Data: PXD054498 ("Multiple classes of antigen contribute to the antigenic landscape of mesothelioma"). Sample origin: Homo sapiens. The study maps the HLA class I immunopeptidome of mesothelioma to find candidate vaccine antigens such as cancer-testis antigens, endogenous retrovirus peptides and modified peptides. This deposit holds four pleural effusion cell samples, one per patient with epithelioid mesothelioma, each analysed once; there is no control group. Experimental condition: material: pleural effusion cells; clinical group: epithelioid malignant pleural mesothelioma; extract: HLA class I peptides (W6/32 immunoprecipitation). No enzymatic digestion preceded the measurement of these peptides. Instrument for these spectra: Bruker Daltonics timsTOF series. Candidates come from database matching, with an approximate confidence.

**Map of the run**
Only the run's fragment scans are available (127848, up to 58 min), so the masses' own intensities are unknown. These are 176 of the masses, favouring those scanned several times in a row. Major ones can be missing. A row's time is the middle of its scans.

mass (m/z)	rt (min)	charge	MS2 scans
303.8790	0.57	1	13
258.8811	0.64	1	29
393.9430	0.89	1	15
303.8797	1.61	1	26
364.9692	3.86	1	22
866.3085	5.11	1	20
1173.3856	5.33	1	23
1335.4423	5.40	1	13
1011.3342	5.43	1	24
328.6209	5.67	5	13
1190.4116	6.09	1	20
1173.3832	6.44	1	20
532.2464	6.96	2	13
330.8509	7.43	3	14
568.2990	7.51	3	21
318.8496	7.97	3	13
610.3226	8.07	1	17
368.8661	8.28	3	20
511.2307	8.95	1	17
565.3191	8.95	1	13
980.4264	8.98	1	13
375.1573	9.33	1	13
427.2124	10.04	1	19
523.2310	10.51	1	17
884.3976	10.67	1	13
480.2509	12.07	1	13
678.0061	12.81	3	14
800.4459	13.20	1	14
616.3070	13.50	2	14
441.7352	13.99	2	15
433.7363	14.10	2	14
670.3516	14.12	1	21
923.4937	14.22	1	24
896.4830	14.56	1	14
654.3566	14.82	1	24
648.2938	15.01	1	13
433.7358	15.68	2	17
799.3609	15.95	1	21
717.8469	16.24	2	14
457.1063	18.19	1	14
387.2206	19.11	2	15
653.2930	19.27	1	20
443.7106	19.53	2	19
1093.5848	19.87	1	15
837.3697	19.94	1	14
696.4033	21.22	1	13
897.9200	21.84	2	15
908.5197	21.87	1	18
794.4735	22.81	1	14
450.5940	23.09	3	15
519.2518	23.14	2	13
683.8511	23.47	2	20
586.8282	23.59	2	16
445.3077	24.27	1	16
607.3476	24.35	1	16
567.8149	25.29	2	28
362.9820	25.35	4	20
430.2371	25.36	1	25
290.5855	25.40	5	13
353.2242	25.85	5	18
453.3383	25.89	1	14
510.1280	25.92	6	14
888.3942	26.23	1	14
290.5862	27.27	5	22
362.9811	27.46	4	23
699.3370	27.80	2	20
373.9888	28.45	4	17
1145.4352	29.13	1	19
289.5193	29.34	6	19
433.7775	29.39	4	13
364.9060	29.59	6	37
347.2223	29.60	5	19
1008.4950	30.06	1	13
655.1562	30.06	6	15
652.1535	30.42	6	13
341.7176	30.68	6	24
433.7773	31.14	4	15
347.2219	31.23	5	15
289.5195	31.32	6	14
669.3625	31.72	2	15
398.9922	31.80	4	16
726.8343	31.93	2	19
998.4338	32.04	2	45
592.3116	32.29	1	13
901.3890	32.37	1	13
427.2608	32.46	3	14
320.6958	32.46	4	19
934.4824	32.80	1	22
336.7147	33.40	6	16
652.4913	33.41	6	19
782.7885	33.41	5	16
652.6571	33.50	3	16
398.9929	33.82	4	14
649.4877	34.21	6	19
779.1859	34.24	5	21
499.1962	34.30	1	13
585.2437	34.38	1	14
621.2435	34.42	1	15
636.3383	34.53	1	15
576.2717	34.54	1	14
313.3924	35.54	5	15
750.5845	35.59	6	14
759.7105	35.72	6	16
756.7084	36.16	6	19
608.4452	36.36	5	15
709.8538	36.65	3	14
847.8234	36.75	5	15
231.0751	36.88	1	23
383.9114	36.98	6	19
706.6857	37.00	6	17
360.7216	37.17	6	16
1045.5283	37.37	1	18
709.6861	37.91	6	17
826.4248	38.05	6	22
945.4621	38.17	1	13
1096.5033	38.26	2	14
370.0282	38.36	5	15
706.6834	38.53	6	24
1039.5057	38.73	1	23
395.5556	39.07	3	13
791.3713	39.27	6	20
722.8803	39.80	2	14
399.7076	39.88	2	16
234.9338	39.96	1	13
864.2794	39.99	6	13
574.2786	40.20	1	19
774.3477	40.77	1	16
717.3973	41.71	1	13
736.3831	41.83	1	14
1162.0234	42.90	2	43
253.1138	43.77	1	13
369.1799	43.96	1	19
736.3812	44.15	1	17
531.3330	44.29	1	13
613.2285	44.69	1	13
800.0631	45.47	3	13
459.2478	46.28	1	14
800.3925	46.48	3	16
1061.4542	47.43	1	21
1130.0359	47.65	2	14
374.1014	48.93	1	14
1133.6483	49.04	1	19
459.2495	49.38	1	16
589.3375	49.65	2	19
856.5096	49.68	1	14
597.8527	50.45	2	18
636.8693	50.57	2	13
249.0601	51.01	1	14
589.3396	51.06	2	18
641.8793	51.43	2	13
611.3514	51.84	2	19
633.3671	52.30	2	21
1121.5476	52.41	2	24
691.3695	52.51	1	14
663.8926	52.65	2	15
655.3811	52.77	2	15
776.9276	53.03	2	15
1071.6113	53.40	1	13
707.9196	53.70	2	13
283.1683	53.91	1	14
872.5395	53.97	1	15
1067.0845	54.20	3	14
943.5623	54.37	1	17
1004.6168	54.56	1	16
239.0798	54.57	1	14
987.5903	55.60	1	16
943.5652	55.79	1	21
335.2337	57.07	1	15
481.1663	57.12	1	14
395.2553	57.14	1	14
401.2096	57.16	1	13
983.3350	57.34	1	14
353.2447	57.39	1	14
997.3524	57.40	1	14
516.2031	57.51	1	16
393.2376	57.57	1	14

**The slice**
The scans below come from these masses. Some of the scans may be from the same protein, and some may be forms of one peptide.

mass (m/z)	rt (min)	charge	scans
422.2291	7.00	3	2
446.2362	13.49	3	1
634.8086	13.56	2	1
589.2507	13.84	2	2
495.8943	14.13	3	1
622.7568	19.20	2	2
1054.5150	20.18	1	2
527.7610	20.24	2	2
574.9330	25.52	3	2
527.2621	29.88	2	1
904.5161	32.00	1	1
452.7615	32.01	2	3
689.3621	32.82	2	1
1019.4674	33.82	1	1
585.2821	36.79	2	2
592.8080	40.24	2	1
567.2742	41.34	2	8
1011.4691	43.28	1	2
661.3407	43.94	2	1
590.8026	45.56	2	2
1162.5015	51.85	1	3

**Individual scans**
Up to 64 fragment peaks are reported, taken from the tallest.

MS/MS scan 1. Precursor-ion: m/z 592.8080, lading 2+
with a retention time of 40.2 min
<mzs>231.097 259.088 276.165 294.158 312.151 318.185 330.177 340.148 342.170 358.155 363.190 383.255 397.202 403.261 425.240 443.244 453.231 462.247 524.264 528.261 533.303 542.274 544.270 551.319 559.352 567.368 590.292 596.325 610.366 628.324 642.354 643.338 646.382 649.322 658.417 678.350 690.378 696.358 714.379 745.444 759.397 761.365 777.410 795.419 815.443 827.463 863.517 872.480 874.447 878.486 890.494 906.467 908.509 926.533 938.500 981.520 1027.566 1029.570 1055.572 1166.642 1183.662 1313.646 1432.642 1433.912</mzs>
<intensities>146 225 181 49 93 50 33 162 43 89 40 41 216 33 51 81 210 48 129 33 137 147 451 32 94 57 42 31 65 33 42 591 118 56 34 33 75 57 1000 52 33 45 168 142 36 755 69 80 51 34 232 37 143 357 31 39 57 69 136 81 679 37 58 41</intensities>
Peak labels: 397.202: y3 +KSY; 544.270: y4 +F; 643.338: y5 +V; 714.379: y6 +A; 827.463: y7 +L; 926.533: y8 +V; 1055.572: y9 +E; 259.088: b2 +EE; 358.155: b3 +V; 542.274: b5 +LA; 696.358: y6-H2O; 908.509: y8-H2O; 340.148: b3-H2O; 453.231: b4-H2O; 524.264: b5-H2O; 231.097: a2; 276.165: FK internal; 383.255: VLAV internal
Call: EEVLAVFKSY
How sure: very high

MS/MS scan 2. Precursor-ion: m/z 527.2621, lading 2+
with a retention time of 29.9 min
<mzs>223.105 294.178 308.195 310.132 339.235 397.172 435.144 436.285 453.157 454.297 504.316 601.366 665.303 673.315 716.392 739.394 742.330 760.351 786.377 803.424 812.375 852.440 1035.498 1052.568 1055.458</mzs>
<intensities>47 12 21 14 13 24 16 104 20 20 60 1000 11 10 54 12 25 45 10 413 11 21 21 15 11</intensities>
Peak labels: 294.178: y2 +KF; 504.316: y4 +PL; 601.366: y5 +P; 716.392: y6 +D; 803.424: y7 +S; 453.157: b4; 760.351: b7 +PPL; 435.144: b4-H2O; 742.330: b7-H2O; 223.105: a2; 310.132: a3; 308.195: PPL internal; 339.235: PLK internal; 397.172: SDPP internal; 436.285: PPLK internal
Call: SYSDPPLKF
How sure: very high

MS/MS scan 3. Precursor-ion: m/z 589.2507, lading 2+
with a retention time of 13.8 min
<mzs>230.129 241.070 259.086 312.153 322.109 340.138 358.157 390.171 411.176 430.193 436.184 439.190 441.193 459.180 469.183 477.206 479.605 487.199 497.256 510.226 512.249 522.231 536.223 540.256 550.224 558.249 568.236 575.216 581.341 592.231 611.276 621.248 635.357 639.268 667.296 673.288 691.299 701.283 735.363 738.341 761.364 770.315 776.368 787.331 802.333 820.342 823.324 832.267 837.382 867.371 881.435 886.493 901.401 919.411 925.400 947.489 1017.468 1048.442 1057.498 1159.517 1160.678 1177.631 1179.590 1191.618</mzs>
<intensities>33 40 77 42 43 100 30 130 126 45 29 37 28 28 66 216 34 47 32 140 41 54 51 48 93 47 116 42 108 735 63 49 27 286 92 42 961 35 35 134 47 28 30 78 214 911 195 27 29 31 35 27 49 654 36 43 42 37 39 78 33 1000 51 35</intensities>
Peak labels: 390.171: y3 +HAY; 477.206: y4 +S; 592.231: y5 +D; 691.299: y6 +V; 820.342: y7 +E; 919.411: y8 +V; 1048.442: y9 +E; 259.086: b2 +EE; 358.157: b3 +V; 487.199: b4 +E; 701.283: b6 +VD; 925.400: b8 +SH; 673.288: y6-H2O; 802.333: y7-H2O; 901.401: y8-H2O; 469.183: b4-H2O; 770.315: b7-H2O; 439.190: VDSH internal
Call: EEVEVDSHAY
How sure: very high

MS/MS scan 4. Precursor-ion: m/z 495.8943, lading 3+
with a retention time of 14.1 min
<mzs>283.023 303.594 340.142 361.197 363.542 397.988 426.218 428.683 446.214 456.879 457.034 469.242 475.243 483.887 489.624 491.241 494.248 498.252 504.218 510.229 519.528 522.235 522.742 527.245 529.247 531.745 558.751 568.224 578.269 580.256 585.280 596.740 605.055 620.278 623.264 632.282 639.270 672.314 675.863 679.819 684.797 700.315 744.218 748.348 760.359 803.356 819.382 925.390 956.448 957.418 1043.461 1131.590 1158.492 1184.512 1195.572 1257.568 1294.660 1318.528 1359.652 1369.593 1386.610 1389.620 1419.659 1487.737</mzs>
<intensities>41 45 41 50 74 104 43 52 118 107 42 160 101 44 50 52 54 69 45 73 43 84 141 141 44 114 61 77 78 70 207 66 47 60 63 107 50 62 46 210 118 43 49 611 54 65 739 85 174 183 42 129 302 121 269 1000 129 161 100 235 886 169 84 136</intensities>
Peak labels: 361.197: y2 +RW; 498.252: y3 +H; 585.280: y4 +S; 748.348: y5 +Y; 819.382: y6 +A; 956.448: y7 +H; 1043.461: y8 +S; 522.235: y8²⁺; 1158.492: y9 +D; 1257.568: y10 +V; 1386.610: y11 +E; 620.278: y10-H2O²⁺; 1369.593: y11-NH3; 684.797: y11-H2O²⁺; 632.282: b11-H2O²⁺
Call: VEVDSHAYSHRW
How sure: very high

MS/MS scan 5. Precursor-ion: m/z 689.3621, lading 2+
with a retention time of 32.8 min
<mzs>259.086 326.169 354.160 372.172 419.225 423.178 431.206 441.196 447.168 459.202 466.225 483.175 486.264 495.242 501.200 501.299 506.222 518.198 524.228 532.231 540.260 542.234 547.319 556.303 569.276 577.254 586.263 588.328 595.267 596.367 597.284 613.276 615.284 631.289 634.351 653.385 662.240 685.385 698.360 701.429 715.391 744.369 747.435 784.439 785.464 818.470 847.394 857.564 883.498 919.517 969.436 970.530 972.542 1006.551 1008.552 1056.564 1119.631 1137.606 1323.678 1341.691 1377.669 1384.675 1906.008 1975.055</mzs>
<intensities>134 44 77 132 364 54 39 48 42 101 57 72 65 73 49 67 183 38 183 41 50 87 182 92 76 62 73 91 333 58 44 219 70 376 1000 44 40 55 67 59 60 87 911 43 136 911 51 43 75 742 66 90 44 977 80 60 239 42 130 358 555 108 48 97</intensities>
Peak labels: 419.225: y4; 547.319: y5 +K; 634.351: y6 +S; 747.435: y7 +I; 818.470: y8 +A; 919.517: y9 +T; 1006.551: y10 +S; 1119.631: y11 +I; 259.086: b2 +EE; 372.172: b3 +I; 459.202: b4 +S; 631.289: b6 +TA; 744.369: b7 +I; 354.160: b3-H2O; 441.196: b4-H2O; 542.234: b5-H2O; 613.276: b6-H2O; 1137.606: b11-H2O; 431.206: a4
Call: EEISTAISKPVGF
How sure: very high

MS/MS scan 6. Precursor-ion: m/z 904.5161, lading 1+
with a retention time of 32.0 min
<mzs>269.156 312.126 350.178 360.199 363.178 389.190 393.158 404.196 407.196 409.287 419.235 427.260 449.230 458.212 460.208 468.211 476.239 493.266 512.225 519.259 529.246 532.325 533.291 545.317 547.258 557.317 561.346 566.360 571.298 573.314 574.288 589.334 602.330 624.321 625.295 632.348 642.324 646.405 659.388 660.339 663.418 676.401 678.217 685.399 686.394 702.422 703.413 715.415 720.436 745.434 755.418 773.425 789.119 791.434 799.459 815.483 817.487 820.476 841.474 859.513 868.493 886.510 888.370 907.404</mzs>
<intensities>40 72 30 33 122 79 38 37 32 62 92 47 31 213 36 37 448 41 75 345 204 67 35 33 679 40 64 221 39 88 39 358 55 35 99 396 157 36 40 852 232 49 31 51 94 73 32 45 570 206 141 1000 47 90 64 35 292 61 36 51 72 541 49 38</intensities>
Peak labels: 566.360: y5; 663.418: y6 +P; 720.436: y7 +G; 817.487: y8 +P; 547.258: b6; 660.339: b7 +L; 773.425: b8 +L; 458.212: b5-H2O; 529.246: b6-H2O; 642.324: b7-H2O; 755.418: b8-H2O; 519.259: a6; 632.348: a7; 745.434: a8; 886.510: precursor-H2O; 363.178: GPHA internal; 389.190: PGPH internal; 419.235: PHAL internal; 532.325: PHALL internal; 573.314: PGPHAL internal
Call: SPGPHALLL
How sure: very high

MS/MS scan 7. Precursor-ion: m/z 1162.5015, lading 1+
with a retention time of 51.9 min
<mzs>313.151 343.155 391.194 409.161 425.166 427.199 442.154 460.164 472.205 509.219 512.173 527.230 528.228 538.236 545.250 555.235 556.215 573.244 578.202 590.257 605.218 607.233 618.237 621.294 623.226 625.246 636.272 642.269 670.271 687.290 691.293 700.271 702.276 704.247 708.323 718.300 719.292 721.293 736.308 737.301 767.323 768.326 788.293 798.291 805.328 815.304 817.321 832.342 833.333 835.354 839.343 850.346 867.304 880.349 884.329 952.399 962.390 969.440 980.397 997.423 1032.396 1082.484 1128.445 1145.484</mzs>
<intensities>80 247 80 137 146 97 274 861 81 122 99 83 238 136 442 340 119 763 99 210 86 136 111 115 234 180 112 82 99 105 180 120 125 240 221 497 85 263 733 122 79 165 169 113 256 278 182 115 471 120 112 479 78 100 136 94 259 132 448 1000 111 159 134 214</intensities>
Peak labels: 313.151: y2 +FF; 427.199: y3 +N; 590.257: y4 +Y; 460.164: b4; 573.244: b5 +I; 736.308: b6 +Y; 850.346: b7 +N; 997.423: b8 +F; 442.154: b4-H2O; 555.235: b5-H2O; 556.215: b5-NH3; 718.300: b6-H2O; 719.292: b6-NH3; 832.342: b7-H2O; 833.333: b7-NH3; 980.397: b8-NH3; 545.250: a5; 708.323: a6; 1145.484: precursor-NH3; 343.155: NDI internal; 391.194: IYN internal; 472.205: ENDI internal; 737.301: b6 M+1
Call: TENDIYNFF
How sure: very high

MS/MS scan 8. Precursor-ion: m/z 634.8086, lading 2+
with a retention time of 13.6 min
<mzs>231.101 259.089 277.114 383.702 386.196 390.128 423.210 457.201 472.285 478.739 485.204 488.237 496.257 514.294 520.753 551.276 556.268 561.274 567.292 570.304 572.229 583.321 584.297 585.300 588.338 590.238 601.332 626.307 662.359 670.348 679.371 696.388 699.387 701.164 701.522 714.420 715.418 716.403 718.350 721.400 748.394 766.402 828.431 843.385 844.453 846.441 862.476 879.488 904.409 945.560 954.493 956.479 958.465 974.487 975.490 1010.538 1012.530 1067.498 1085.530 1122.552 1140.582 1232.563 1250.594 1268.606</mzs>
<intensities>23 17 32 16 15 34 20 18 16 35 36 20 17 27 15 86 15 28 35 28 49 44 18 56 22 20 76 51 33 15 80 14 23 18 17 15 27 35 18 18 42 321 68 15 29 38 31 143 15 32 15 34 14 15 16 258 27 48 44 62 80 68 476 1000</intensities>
Peak labels: 551.276: y4; 679.371: y5 +K; 766.402: y6 +S; 383.702: y6²⁺; 879.488: y7 +L; 1010.538: y8 +M; 259.089: b2 +EE; 390.128: b3 +M; 590.238: b5 +LS; 718.350: b6 +K; 846.441: b7 +K; 974.487: b8 +Q; 277.114: y2-H2O; 662.359: y5-NH3; 748.394: y6-H2O; 862.476: y7-NH3; 1122.552: y9-NH3; 561.274: y9-H2O²⁺; 485.204: b4-H2O; 572.229: b5-H2O; 828.431: b7-H2O; 956.479: b8-H2O; 478.739: b8-H2O²⁺; 1085.530: b9-H2O; 231.101: a2; 626.307: precursor-NH3²⁺; 1268.606: precursor; 386.196: KQE internal; 472.285: SKKQ internal; 514.294: KKQE internal; 975.490: b8 M+1
Call: EEMLSKKQEF
How sure: very high

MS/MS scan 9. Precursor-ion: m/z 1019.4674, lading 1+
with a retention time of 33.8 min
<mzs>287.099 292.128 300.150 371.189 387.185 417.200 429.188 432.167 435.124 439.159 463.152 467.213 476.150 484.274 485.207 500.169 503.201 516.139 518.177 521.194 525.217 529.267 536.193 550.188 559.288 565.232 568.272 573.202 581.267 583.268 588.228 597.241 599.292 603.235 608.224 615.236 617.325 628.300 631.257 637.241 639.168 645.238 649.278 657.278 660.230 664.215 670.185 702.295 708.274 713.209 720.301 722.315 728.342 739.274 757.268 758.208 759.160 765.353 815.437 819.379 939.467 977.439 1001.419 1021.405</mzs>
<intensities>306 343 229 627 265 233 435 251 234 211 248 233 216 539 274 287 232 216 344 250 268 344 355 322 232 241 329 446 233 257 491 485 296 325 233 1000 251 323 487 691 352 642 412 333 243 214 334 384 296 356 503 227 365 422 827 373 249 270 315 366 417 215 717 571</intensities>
Peak labels: 292.128: y2 +SW; 536.193: y4 +DE; 649.278: y5 +I; 720.301: y6 +A; 819.379: y7 +V; 300.150: b3 +AEV; 371.189: b4 +A; 484.274: b5 +I; 599.292: b6 +D; 728.342: b7 +E; 518.177: y4-H2O; 631.257: y5-H2O; 702.295: y6-H2O; 1001.419: precursor-H2O; 429.188: AIDE internal
Call: AEVAIDESW
How sure: very high

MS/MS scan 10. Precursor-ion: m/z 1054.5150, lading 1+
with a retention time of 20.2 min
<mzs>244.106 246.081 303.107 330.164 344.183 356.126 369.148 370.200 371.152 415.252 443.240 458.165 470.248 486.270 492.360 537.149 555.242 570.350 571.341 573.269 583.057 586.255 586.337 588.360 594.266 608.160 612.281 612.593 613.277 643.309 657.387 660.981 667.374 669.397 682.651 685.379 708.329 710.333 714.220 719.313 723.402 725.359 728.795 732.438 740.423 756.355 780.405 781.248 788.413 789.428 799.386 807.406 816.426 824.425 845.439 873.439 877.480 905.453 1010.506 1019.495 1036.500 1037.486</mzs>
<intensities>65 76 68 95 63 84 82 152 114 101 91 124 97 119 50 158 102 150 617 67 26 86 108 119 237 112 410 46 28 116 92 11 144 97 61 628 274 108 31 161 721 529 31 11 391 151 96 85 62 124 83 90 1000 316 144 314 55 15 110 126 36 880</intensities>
Peak labels: 612.281: y5; 725.359: y6 +L; 824.425: y7 +V; 330.164: b3 +TEV; 443.240: b4 +L; 571.341: b5 +K; 685.379: b6 +N; 816.426: b7 +M; 873.439: b8 +G; 708.329: y6-NH3; 807.406: y7-NH3; 667.374: b6-H2O; 799.386: b7-NH3; 415.252: a4; 657.387: a6; 845.439: a8; 1036.500: precursor-H2O; 1037.486: precursor-NH3; 303.107: NMG internal; 613.277: y5 M+1
Call: TEVLKNMGY
How sure: very high

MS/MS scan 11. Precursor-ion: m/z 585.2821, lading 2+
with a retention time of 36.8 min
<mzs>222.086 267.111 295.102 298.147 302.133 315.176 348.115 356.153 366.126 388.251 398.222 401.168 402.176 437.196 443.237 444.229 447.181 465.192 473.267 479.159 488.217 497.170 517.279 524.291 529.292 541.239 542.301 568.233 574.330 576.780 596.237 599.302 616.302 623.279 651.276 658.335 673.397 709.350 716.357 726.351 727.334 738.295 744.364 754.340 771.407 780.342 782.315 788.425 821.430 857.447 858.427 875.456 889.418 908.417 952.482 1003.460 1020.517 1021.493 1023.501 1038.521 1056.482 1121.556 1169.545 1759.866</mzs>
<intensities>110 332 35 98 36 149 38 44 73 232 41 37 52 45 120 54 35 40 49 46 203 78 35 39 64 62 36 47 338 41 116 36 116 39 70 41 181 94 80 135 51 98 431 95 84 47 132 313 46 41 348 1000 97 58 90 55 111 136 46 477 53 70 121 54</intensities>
Peak labels: 388.251: y3 +KQL; 574.330: y4 +W; 673.397: y5 +V; 788.425: y6 +D; 875.456: y7 +S; 1038.521: y8 +Y; 497.170: b4; 596.237: b5 +V; 782.315: b6 +W; 771.407: y6-NH3; 857.447: y7-H2O; 858.427: y7-NH3; 1020.517: y8-H2O; 1021.493: y8-NH3; 479.159: b4-H2O; 267.111: a2; 568.233: a5; 576.780: precursor-NH3²⁺; 1169.545: precursor; 302.133: SDV internal; 315.176: WK internal; 348.115: YSD-H2O internal; 366.126: YSD internal; 443.237: WKQ internal; 465.192: YSDV internal; 488.217: SDVW internal; 542.301: VWKQ internal
Call: MYSDVWKQL
How sure: very high

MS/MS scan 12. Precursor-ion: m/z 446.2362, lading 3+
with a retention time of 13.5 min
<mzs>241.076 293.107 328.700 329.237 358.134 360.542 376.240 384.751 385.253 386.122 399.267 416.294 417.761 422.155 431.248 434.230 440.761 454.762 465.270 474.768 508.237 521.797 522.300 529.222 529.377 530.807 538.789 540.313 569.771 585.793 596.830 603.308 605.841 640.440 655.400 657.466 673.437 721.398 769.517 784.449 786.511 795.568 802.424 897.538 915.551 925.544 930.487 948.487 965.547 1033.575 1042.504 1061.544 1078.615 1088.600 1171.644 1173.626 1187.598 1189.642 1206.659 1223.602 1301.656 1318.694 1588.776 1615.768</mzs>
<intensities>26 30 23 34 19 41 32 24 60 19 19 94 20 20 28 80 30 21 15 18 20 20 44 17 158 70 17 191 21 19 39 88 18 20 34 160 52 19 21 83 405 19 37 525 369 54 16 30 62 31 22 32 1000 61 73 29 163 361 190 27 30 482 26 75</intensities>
Peak labels: 416.294: y3 +RKL; 529.377: y4 +I; 657.466: y5 +K; 329.237: y5²⁺; 786.511: y6 +E; 915.551: y7 +E; 1078.615: y8 +Y; 422.155: b3 +EEY; 603.308: b9²⁺; 399.267: y3-NH3; 640.440: y5-NH3; 384.751: y6-H2O²⁺; 385.253: y6-NH3²⁺; 897.538: y7-H2O; 530.807: y8-H2O²⁺; 1189.642: y9-H2O; 241.076: b2-H2O; 1187.598: b9-H2O; 293.107: EY internal
Call: EEYEEKIRKL
How sure: very high

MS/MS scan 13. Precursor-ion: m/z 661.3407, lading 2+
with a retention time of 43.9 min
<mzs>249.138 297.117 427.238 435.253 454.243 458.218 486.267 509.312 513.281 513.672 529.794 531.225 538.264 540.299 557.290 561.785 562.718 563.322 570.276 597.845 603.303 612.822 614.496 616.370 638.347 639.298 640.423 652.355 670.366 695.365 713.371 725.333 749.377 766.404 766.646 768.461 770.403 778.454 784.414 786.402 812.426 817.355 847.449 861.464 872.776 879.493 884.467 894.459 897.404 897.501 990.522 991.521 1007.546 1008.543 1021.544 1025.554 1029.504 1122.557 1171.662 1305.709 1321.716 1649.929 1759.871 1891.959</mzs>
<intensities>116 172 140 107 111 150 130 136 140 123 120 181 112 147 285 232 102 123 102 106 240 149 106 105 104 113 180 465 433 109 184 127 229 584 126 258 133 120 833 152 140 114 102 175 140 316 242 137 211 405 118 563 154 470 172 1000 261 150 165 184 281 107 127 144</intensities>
Peak labels: 538.264: y4; 557.290: b5; 670.366: b6 +I; 784.414: b7 +N; 897.501: b8 +L; 1025.554: b9 +Q; 513.281: b9²⁺; 766.404: b7-H2O; 879.493: b8-H2O; 1007.546: b9-H2O; 1008.543: b9-NH3
Call: EEVKAINLQMF
How sure: very high

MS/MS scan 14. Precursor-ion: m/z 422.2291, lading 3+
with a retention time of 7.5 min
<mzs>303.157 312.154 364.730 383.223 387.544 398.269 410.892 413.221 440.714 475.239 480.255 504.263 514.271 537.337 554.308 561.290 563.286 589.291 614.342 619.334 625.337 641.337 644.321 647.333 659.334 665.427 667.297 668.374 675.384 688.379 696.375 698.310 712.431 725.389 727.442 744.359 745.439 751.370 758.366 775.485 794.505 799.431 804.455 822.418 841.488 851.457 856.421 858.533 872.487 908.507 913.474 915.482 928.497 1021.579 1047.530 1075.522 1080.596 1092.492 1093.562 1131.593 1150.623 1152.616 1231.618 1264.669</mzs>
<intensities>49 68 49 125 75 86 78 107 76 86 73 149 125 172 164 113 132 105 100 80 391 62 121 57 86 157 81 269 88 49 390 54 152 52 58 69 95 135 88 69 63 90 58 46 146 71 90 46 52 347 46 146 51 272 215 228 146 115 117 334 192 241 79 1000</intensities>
Peak labels: 537.337: y4; 665.427: y5 +K; 908.507: y7 +DQ; 1021.579: y8 +L; 1150.623: y9 +E; 856.421: b7; 1264.669: precursor
Call: NELDQKKVKY
How sure: high

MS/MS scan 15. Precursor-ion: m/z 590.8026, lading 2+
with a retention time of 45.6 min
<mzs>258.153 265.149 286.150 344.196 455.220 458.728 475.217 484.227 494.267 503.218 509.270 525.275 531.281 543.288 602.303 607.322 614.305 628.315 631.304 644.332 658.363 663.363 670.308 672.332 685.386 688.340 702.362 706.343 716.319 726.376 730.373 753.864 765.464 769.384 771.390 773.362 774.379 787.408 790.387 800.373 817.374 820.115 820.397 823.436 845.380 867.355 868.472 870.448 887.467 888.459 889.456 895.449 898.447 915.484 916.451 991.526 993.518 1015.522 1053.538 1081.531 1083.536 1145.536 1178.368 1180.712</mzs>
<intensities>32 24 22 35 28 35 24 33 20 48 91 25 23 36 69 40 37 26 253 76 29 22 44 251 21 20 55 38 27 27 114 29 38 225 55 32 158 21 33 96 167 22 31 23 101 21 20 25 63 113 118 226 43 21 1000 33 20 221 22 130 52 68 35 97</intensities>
Peak labels: 265.149: y2 +VF; 509.270: y4 +PF; 895.449: y7 +KEE; 1081.531: y8 +W; 286.150: b2 +VW; 543.288: b4 +KE; 672.332: b5 +E; 769.384: b6 +P; 916.451: b7 +F; 458.728: b7²⁺; 1015.522: b8 +V; 525.275: b4-H2O; 898.447: b7-H2O; 258.153: a2; 644.332: a5; 888.459: a7; 344.196: PFV internal; 889.456: a7 M+1
Call: VWKEEPFVF
How sure: very high

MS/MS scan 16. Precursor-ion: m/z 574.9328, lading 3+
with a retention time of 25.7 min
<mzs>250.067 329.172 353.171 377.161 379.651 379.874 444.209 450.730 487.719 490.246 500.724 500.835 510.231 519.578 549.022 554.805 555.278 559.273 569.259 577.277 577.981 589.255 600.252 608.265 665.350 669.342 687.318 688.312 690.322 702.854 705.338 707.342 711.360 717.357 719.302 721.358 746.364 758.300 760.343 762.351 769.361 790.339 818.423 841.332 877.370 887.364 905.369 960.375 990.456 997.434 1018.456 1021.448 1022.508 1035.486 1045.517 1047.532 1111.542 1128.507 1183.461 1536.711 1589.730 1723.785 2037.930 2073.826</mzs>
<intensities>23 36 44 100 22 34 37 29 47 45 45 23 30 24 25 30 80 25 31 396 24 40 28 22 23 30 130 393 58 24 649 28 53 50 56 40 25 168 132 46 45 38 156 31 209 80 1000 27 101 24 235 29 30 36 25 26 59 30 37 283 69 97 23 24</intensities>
Peak labels: 353.171: y6²⁺; 577.277: b5; 705.338: b6 +Q; 818.423: b7 +L; 444.209: y8-H2O²⁺; 559.273: b5-H2O; 687.318: b6-H2O; 688.312: b6-NH3
Call: EFAQTQLAEQGEESR
How sure: high

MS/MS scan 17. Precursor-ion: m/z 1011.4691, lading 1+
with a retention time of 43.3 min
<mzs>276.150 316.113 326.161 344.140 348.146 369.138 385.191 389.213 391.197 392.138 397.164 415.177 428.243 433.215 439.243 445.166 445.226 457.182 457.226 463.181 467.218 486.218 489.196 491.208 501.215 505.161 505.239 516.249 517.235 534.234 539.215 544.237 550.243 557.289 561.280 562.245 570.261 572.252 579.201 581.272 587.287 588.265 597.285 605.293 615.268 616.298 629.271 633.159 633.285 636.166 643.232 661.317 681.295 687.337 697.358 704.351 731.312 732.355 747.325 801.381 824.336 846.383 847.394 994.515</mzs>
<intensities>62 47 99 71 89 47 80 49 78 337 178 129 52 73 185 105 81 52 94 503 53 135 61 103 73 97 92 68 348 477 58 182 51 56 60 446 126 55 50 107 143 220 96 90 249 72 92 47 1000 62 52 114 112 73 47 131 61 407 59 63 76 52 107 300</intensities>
Peak labels: 348.146: b3 +AFE; 463.181: b4 +D; 562.245: b5 +V; 633.285: b6 +A; 732.355: b7 +V; 846.383: b8 +N; 433.215: y4-NH3; 445.166: b4-H2O; 544.237: b5-H2O; 615.268: b6-H2O; 605.293: a6; 704.351: a7; 344.140: EDV internal; 392.138: FED internal; 415.177: EDVA internal; 491.208: FEDV internal
Call: AFEDVAVNF
How sure: very high

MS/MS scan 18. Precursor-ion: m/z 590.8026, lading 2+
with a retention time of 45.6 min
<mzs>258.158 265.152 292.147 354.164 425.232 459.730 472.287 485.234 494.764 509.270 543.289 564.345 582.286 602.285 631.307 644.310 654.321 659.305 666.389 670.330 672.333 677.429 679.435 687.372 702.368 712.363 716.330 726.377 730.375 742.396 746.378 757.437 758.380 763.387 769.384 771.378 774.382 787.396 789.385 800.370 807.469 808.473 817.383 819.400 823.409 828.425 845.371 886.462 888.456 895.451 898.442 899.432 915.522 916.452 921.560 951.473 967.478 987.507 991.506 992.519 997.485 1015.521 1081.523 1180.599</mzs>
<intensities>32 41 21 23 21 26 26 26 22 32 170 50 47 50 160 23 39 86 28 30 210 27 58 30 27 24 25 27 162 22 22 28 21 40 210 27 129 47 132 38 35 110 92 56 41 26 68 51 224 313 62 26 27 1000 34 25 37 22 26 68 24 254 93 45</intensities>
The same precursor as scan 15 and at about the same time. Shared peaks include scan 15's b5, b6, b7, b8, y2, y4, y7 and y8.
Peak labels: 265.152: y2 +VF; 509.270: y4 +PF; 895.451: y7 +KEE; 1081.523: y8 +W; 543.289: b4; 672.333: b5 +E; 769.384: b6 +P; 916.452: b7 +F; 1015.521: b8 +V; 654.321: b5-H2O; 898.442: b7-H2O; 899.432: b7-NH3; 258.158: a2; 888.456: a7; 582.286: precursor-NH3²⁺; 1180.599: precursor
Call: VWKEEPFVF
How sure: very high

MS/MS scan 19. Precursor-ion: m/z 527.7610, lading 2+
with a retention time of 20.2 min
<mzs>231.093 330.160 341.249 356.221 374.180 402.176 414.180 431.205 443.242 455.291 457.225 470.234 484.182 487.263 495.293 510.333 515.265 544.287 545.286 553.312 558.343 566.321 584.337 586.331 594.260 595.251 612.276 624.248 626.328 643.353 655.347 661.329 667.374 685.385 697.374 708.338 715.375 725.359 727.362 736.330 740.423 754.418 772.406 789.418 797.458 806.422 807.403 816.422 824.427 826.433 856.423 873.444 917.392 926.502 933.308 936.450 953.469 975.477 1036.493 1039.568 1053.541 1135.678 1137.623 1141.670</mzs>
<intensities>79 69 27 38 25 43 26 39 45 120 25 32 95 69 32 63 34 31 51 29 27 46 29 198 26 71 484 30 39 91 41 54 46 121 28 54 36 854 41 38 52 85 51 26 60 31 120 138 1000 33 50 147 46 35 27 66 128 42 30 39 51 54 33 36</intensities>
The same neutral mass as scan 10, in a different charge state and at about the same time. Shared peaks include scan 10's b3, b4, b6, b7, b8, y5, y6 and y7.
Peak labels: 484.182: y4; 612.276: y5 +K; 725.359: y6 +L; 824.427: y7 +V; 953.469: y8 +E; 231.093: b2 +TE; 330.160: b3 +V; 443.242: b4 +L; 685.385: b6 +KN; 816.422: b7 +M; 873.444: b8 +G; 595.251: y5-NH3; 708.338: y6-NH3; 807.403: y7-NH3; 936.450: y8-NH3; 667.374: b6-H2O; 856.423: b8-NH3; 341.249: VLK internal; 356.221: LKN internal; 374.180: KNM internal; 431.205: KNMG internal; 455.291: VLKN internal; 487.263: LKNM internal
Call: TEVLKNMGY
How sure: very high

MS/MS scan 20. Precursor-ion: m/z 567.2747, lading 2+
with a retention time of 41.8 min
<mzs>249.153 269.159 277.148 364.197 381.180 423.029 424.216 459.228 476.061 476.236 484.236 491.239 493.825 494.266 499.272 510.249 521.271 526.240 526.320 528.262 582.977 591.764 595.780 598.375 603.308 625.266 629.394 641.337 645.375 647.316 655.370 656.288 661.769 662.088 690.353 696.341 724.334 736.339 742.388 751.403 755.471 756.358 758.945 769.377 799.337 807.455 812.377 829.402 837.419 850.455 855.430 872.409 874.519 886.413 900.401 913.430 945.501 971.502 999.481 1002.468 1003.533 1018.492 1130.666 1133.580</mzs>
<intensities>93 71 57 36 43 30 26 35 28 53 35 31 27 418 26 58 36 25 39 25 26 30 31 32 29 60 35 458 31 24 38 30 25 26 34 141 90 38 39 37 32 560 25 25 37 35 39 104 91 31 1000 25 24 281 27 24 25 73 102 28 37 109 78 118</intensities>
Peak labels: no ion series assigned
Call: no peptide assigned
Seems to contain ions of: LYVDFPQHL (2+), giving 269.159: y2; 494.266: y4; 641.337: y5; 756.358: y6; 855.430: y7; 1018.492: y8

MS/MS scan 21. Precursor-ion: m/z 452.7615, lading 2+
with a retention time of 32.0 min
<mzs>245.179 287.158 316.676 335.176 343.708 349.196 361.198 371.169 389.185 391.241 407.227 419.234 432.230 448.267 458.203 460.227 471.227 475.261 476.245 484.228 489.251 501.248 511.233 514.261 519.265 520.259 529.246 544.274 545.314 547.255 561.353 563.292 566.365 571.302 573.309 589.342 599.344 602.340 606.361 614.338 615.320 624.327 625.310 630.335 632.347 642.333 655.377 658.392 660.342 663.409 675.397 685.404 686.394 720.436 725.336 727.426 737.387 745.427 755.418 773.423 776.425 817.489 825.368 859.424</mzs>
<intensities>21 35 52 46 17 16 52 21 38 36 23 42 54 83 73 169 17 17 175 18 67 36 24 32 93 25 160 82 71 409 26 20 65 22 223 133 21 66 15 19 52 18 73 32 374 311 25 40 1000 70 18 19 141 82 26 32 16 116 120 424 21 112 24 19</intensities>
Same neutral mass as scan 6, at another charge and at about the same time. The peaks in common include scan 6's b6, b7, b8, y5, y6, y7 and y8.
Peak labels: 245.179: y2 +LL; 566.365: y5 +HAL; 663.409: y6 +P; 720.436: y7 +G; 817.489: y8 +P; 547.255: b6; 660.342: b7 +L; 773.423: b8 +L; 458.203: b5-H2O; 529.246: b6-H2O; 642.333: b7-H2O; 755.418: b8-H2O; 519.265: a6; 632.347: a7; 745.427: a8; 389.185: PGPH internal; 419.234: PHAL internal; 460.227: PGPHA internal; 573.309: PGPHAL internal
Call: SPGPHALLL
How sure: very high

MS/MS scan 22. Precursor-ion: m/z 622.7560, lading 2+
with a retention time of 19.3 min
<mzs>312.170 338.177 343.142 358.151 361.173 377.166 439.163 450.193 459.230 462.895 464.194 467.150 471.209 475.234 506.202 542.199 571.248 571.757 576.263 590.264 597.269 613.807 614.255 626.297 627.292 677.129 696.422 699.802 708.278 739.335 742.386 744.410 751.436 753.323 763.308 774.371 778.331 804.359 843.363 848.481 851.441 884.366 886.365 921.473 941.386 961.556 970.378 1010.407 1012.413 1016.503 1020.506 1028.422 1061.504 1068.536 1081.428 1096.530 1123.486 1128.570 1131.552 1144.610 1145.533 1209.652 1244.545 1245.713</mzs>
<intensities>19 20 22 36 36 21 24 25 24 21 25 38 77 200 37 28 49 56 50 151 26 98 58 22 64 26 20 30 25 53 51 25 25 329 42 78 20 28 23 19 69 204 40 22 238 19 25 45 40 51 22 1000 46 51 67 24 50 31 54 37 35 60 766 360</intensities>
Peak labels: 338.177: y2 +RY; 475.234: y3 +H; 590.264: y4 +D; 753.323: y5 +Y; 377.166: y5²⁺; 884.366: y6 +M; 941.386: y7 +G; 471.209: y7²⁺; 1028.422: y8 +S; 571.248: y9²⁺ +L; 1010.407: y8-H2O; 506.202: y8-NH3²⁺; 1123.486: y9-H2O; 343.142: b4-H2O; 614.255: precursor-NH3²⁺; 439.163: SGMY internal; 467.150: GMYD internal; 571.757: y9²⁺ M+1
Call: CLSGMYDHRY
How sure: very high

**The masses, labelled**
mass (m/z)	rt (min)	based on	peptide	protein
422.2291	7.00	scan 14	NELDQKKVKY	GID8
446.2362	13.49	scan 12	EEYEEKIRKL	GIMAP4
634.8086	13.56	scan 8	EEMLSKKQEF	CHMP4B
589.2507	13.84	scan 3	EEVEVDSHAY	PLXDC2
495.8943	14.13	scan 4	VEVDSHAYSHRW	PLXDC2
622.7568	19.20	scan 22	CLSGMYDHRY	HNRNPF
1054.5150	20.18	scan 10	TEVLKNMGY	CHMP4B
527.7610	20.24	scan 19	TEVLKNMGY	CHMP4B
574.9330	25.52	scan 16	EFAQTQLAEQGEESR	GID8
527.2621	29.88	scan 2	SYSDPPLKF	HNRNPF
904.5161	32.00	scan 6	SPGPHALLL	GIMAP4
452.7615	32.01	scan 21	SPGPHALLL	GIMAP4
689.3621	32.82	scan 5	EEISTAISKPVGF	CHMP4B (or a close relative)
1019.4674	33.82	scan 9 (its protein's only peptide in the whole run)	AEVAIDESW	ZFYVE19 (rests on one peptide)
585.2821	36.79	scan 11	MYSDVWKQL	RUFY1
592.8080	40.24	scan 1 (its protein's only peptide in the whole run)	EEVLAVFKSY	THOC1 (rests on one peptide)
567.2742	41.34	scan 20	no label	-
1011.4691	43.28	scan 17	AFEDVAVNF	ZNF844 (or a close relative)
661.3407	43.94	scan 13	EEVKAINLQMF	RUFY1
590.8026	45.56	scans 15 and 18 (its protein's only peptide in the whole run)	VWKEEPFVF	PLCB2 (rests on one peptide)
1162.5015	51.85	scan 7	TENDIYNFF	HNRNPF (or a close relative)

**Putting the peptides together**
- Scans 2, 7 and 22: 3 peptides of Heterogeneous nuclear ribonucleoprotein F (HNRNPF, P52597). These scans cover residues 193-201, 267-276 and 301-309 of its 415 residues. 1 of the peptides could also come from a close relative.
- Scans 3 and 4: 2 peptides of Plexin domain-containing protein 2 (PLXDC2, Q6UX71). These scans cover residues 52-65 of its 529 residues.
- Scans 5, 8, 10 and 19: 3 peptides of Charged multivesicular body protein 4b (CHMP4B, Q9H444). These scans cover residues 33-42, 103-111 and 143-155 of its 224 residues. 1 of the peptides could also come from a close relative.
- Scans 6, 12 and 21: 2 peptides of GTPase IMAP family member 4 (GIMAP4, Q9NUV9). These scans cover residues 111-119 and 257-266 of its 329 residues.
- Scans 11 and 13: 2 peptides of RUN and FYVE domain-containing protein 1 (RUFY1, Q96T51). These scans cover residues 399-407 and 457-467 of its 708 residues.
- Scans 14 and 16: 2 peptides of Glucose-induced degradation protein 8 homolog (GID8, Q9NWU2). These scans cover residues 123-137 and 204-213 of its 228 residues.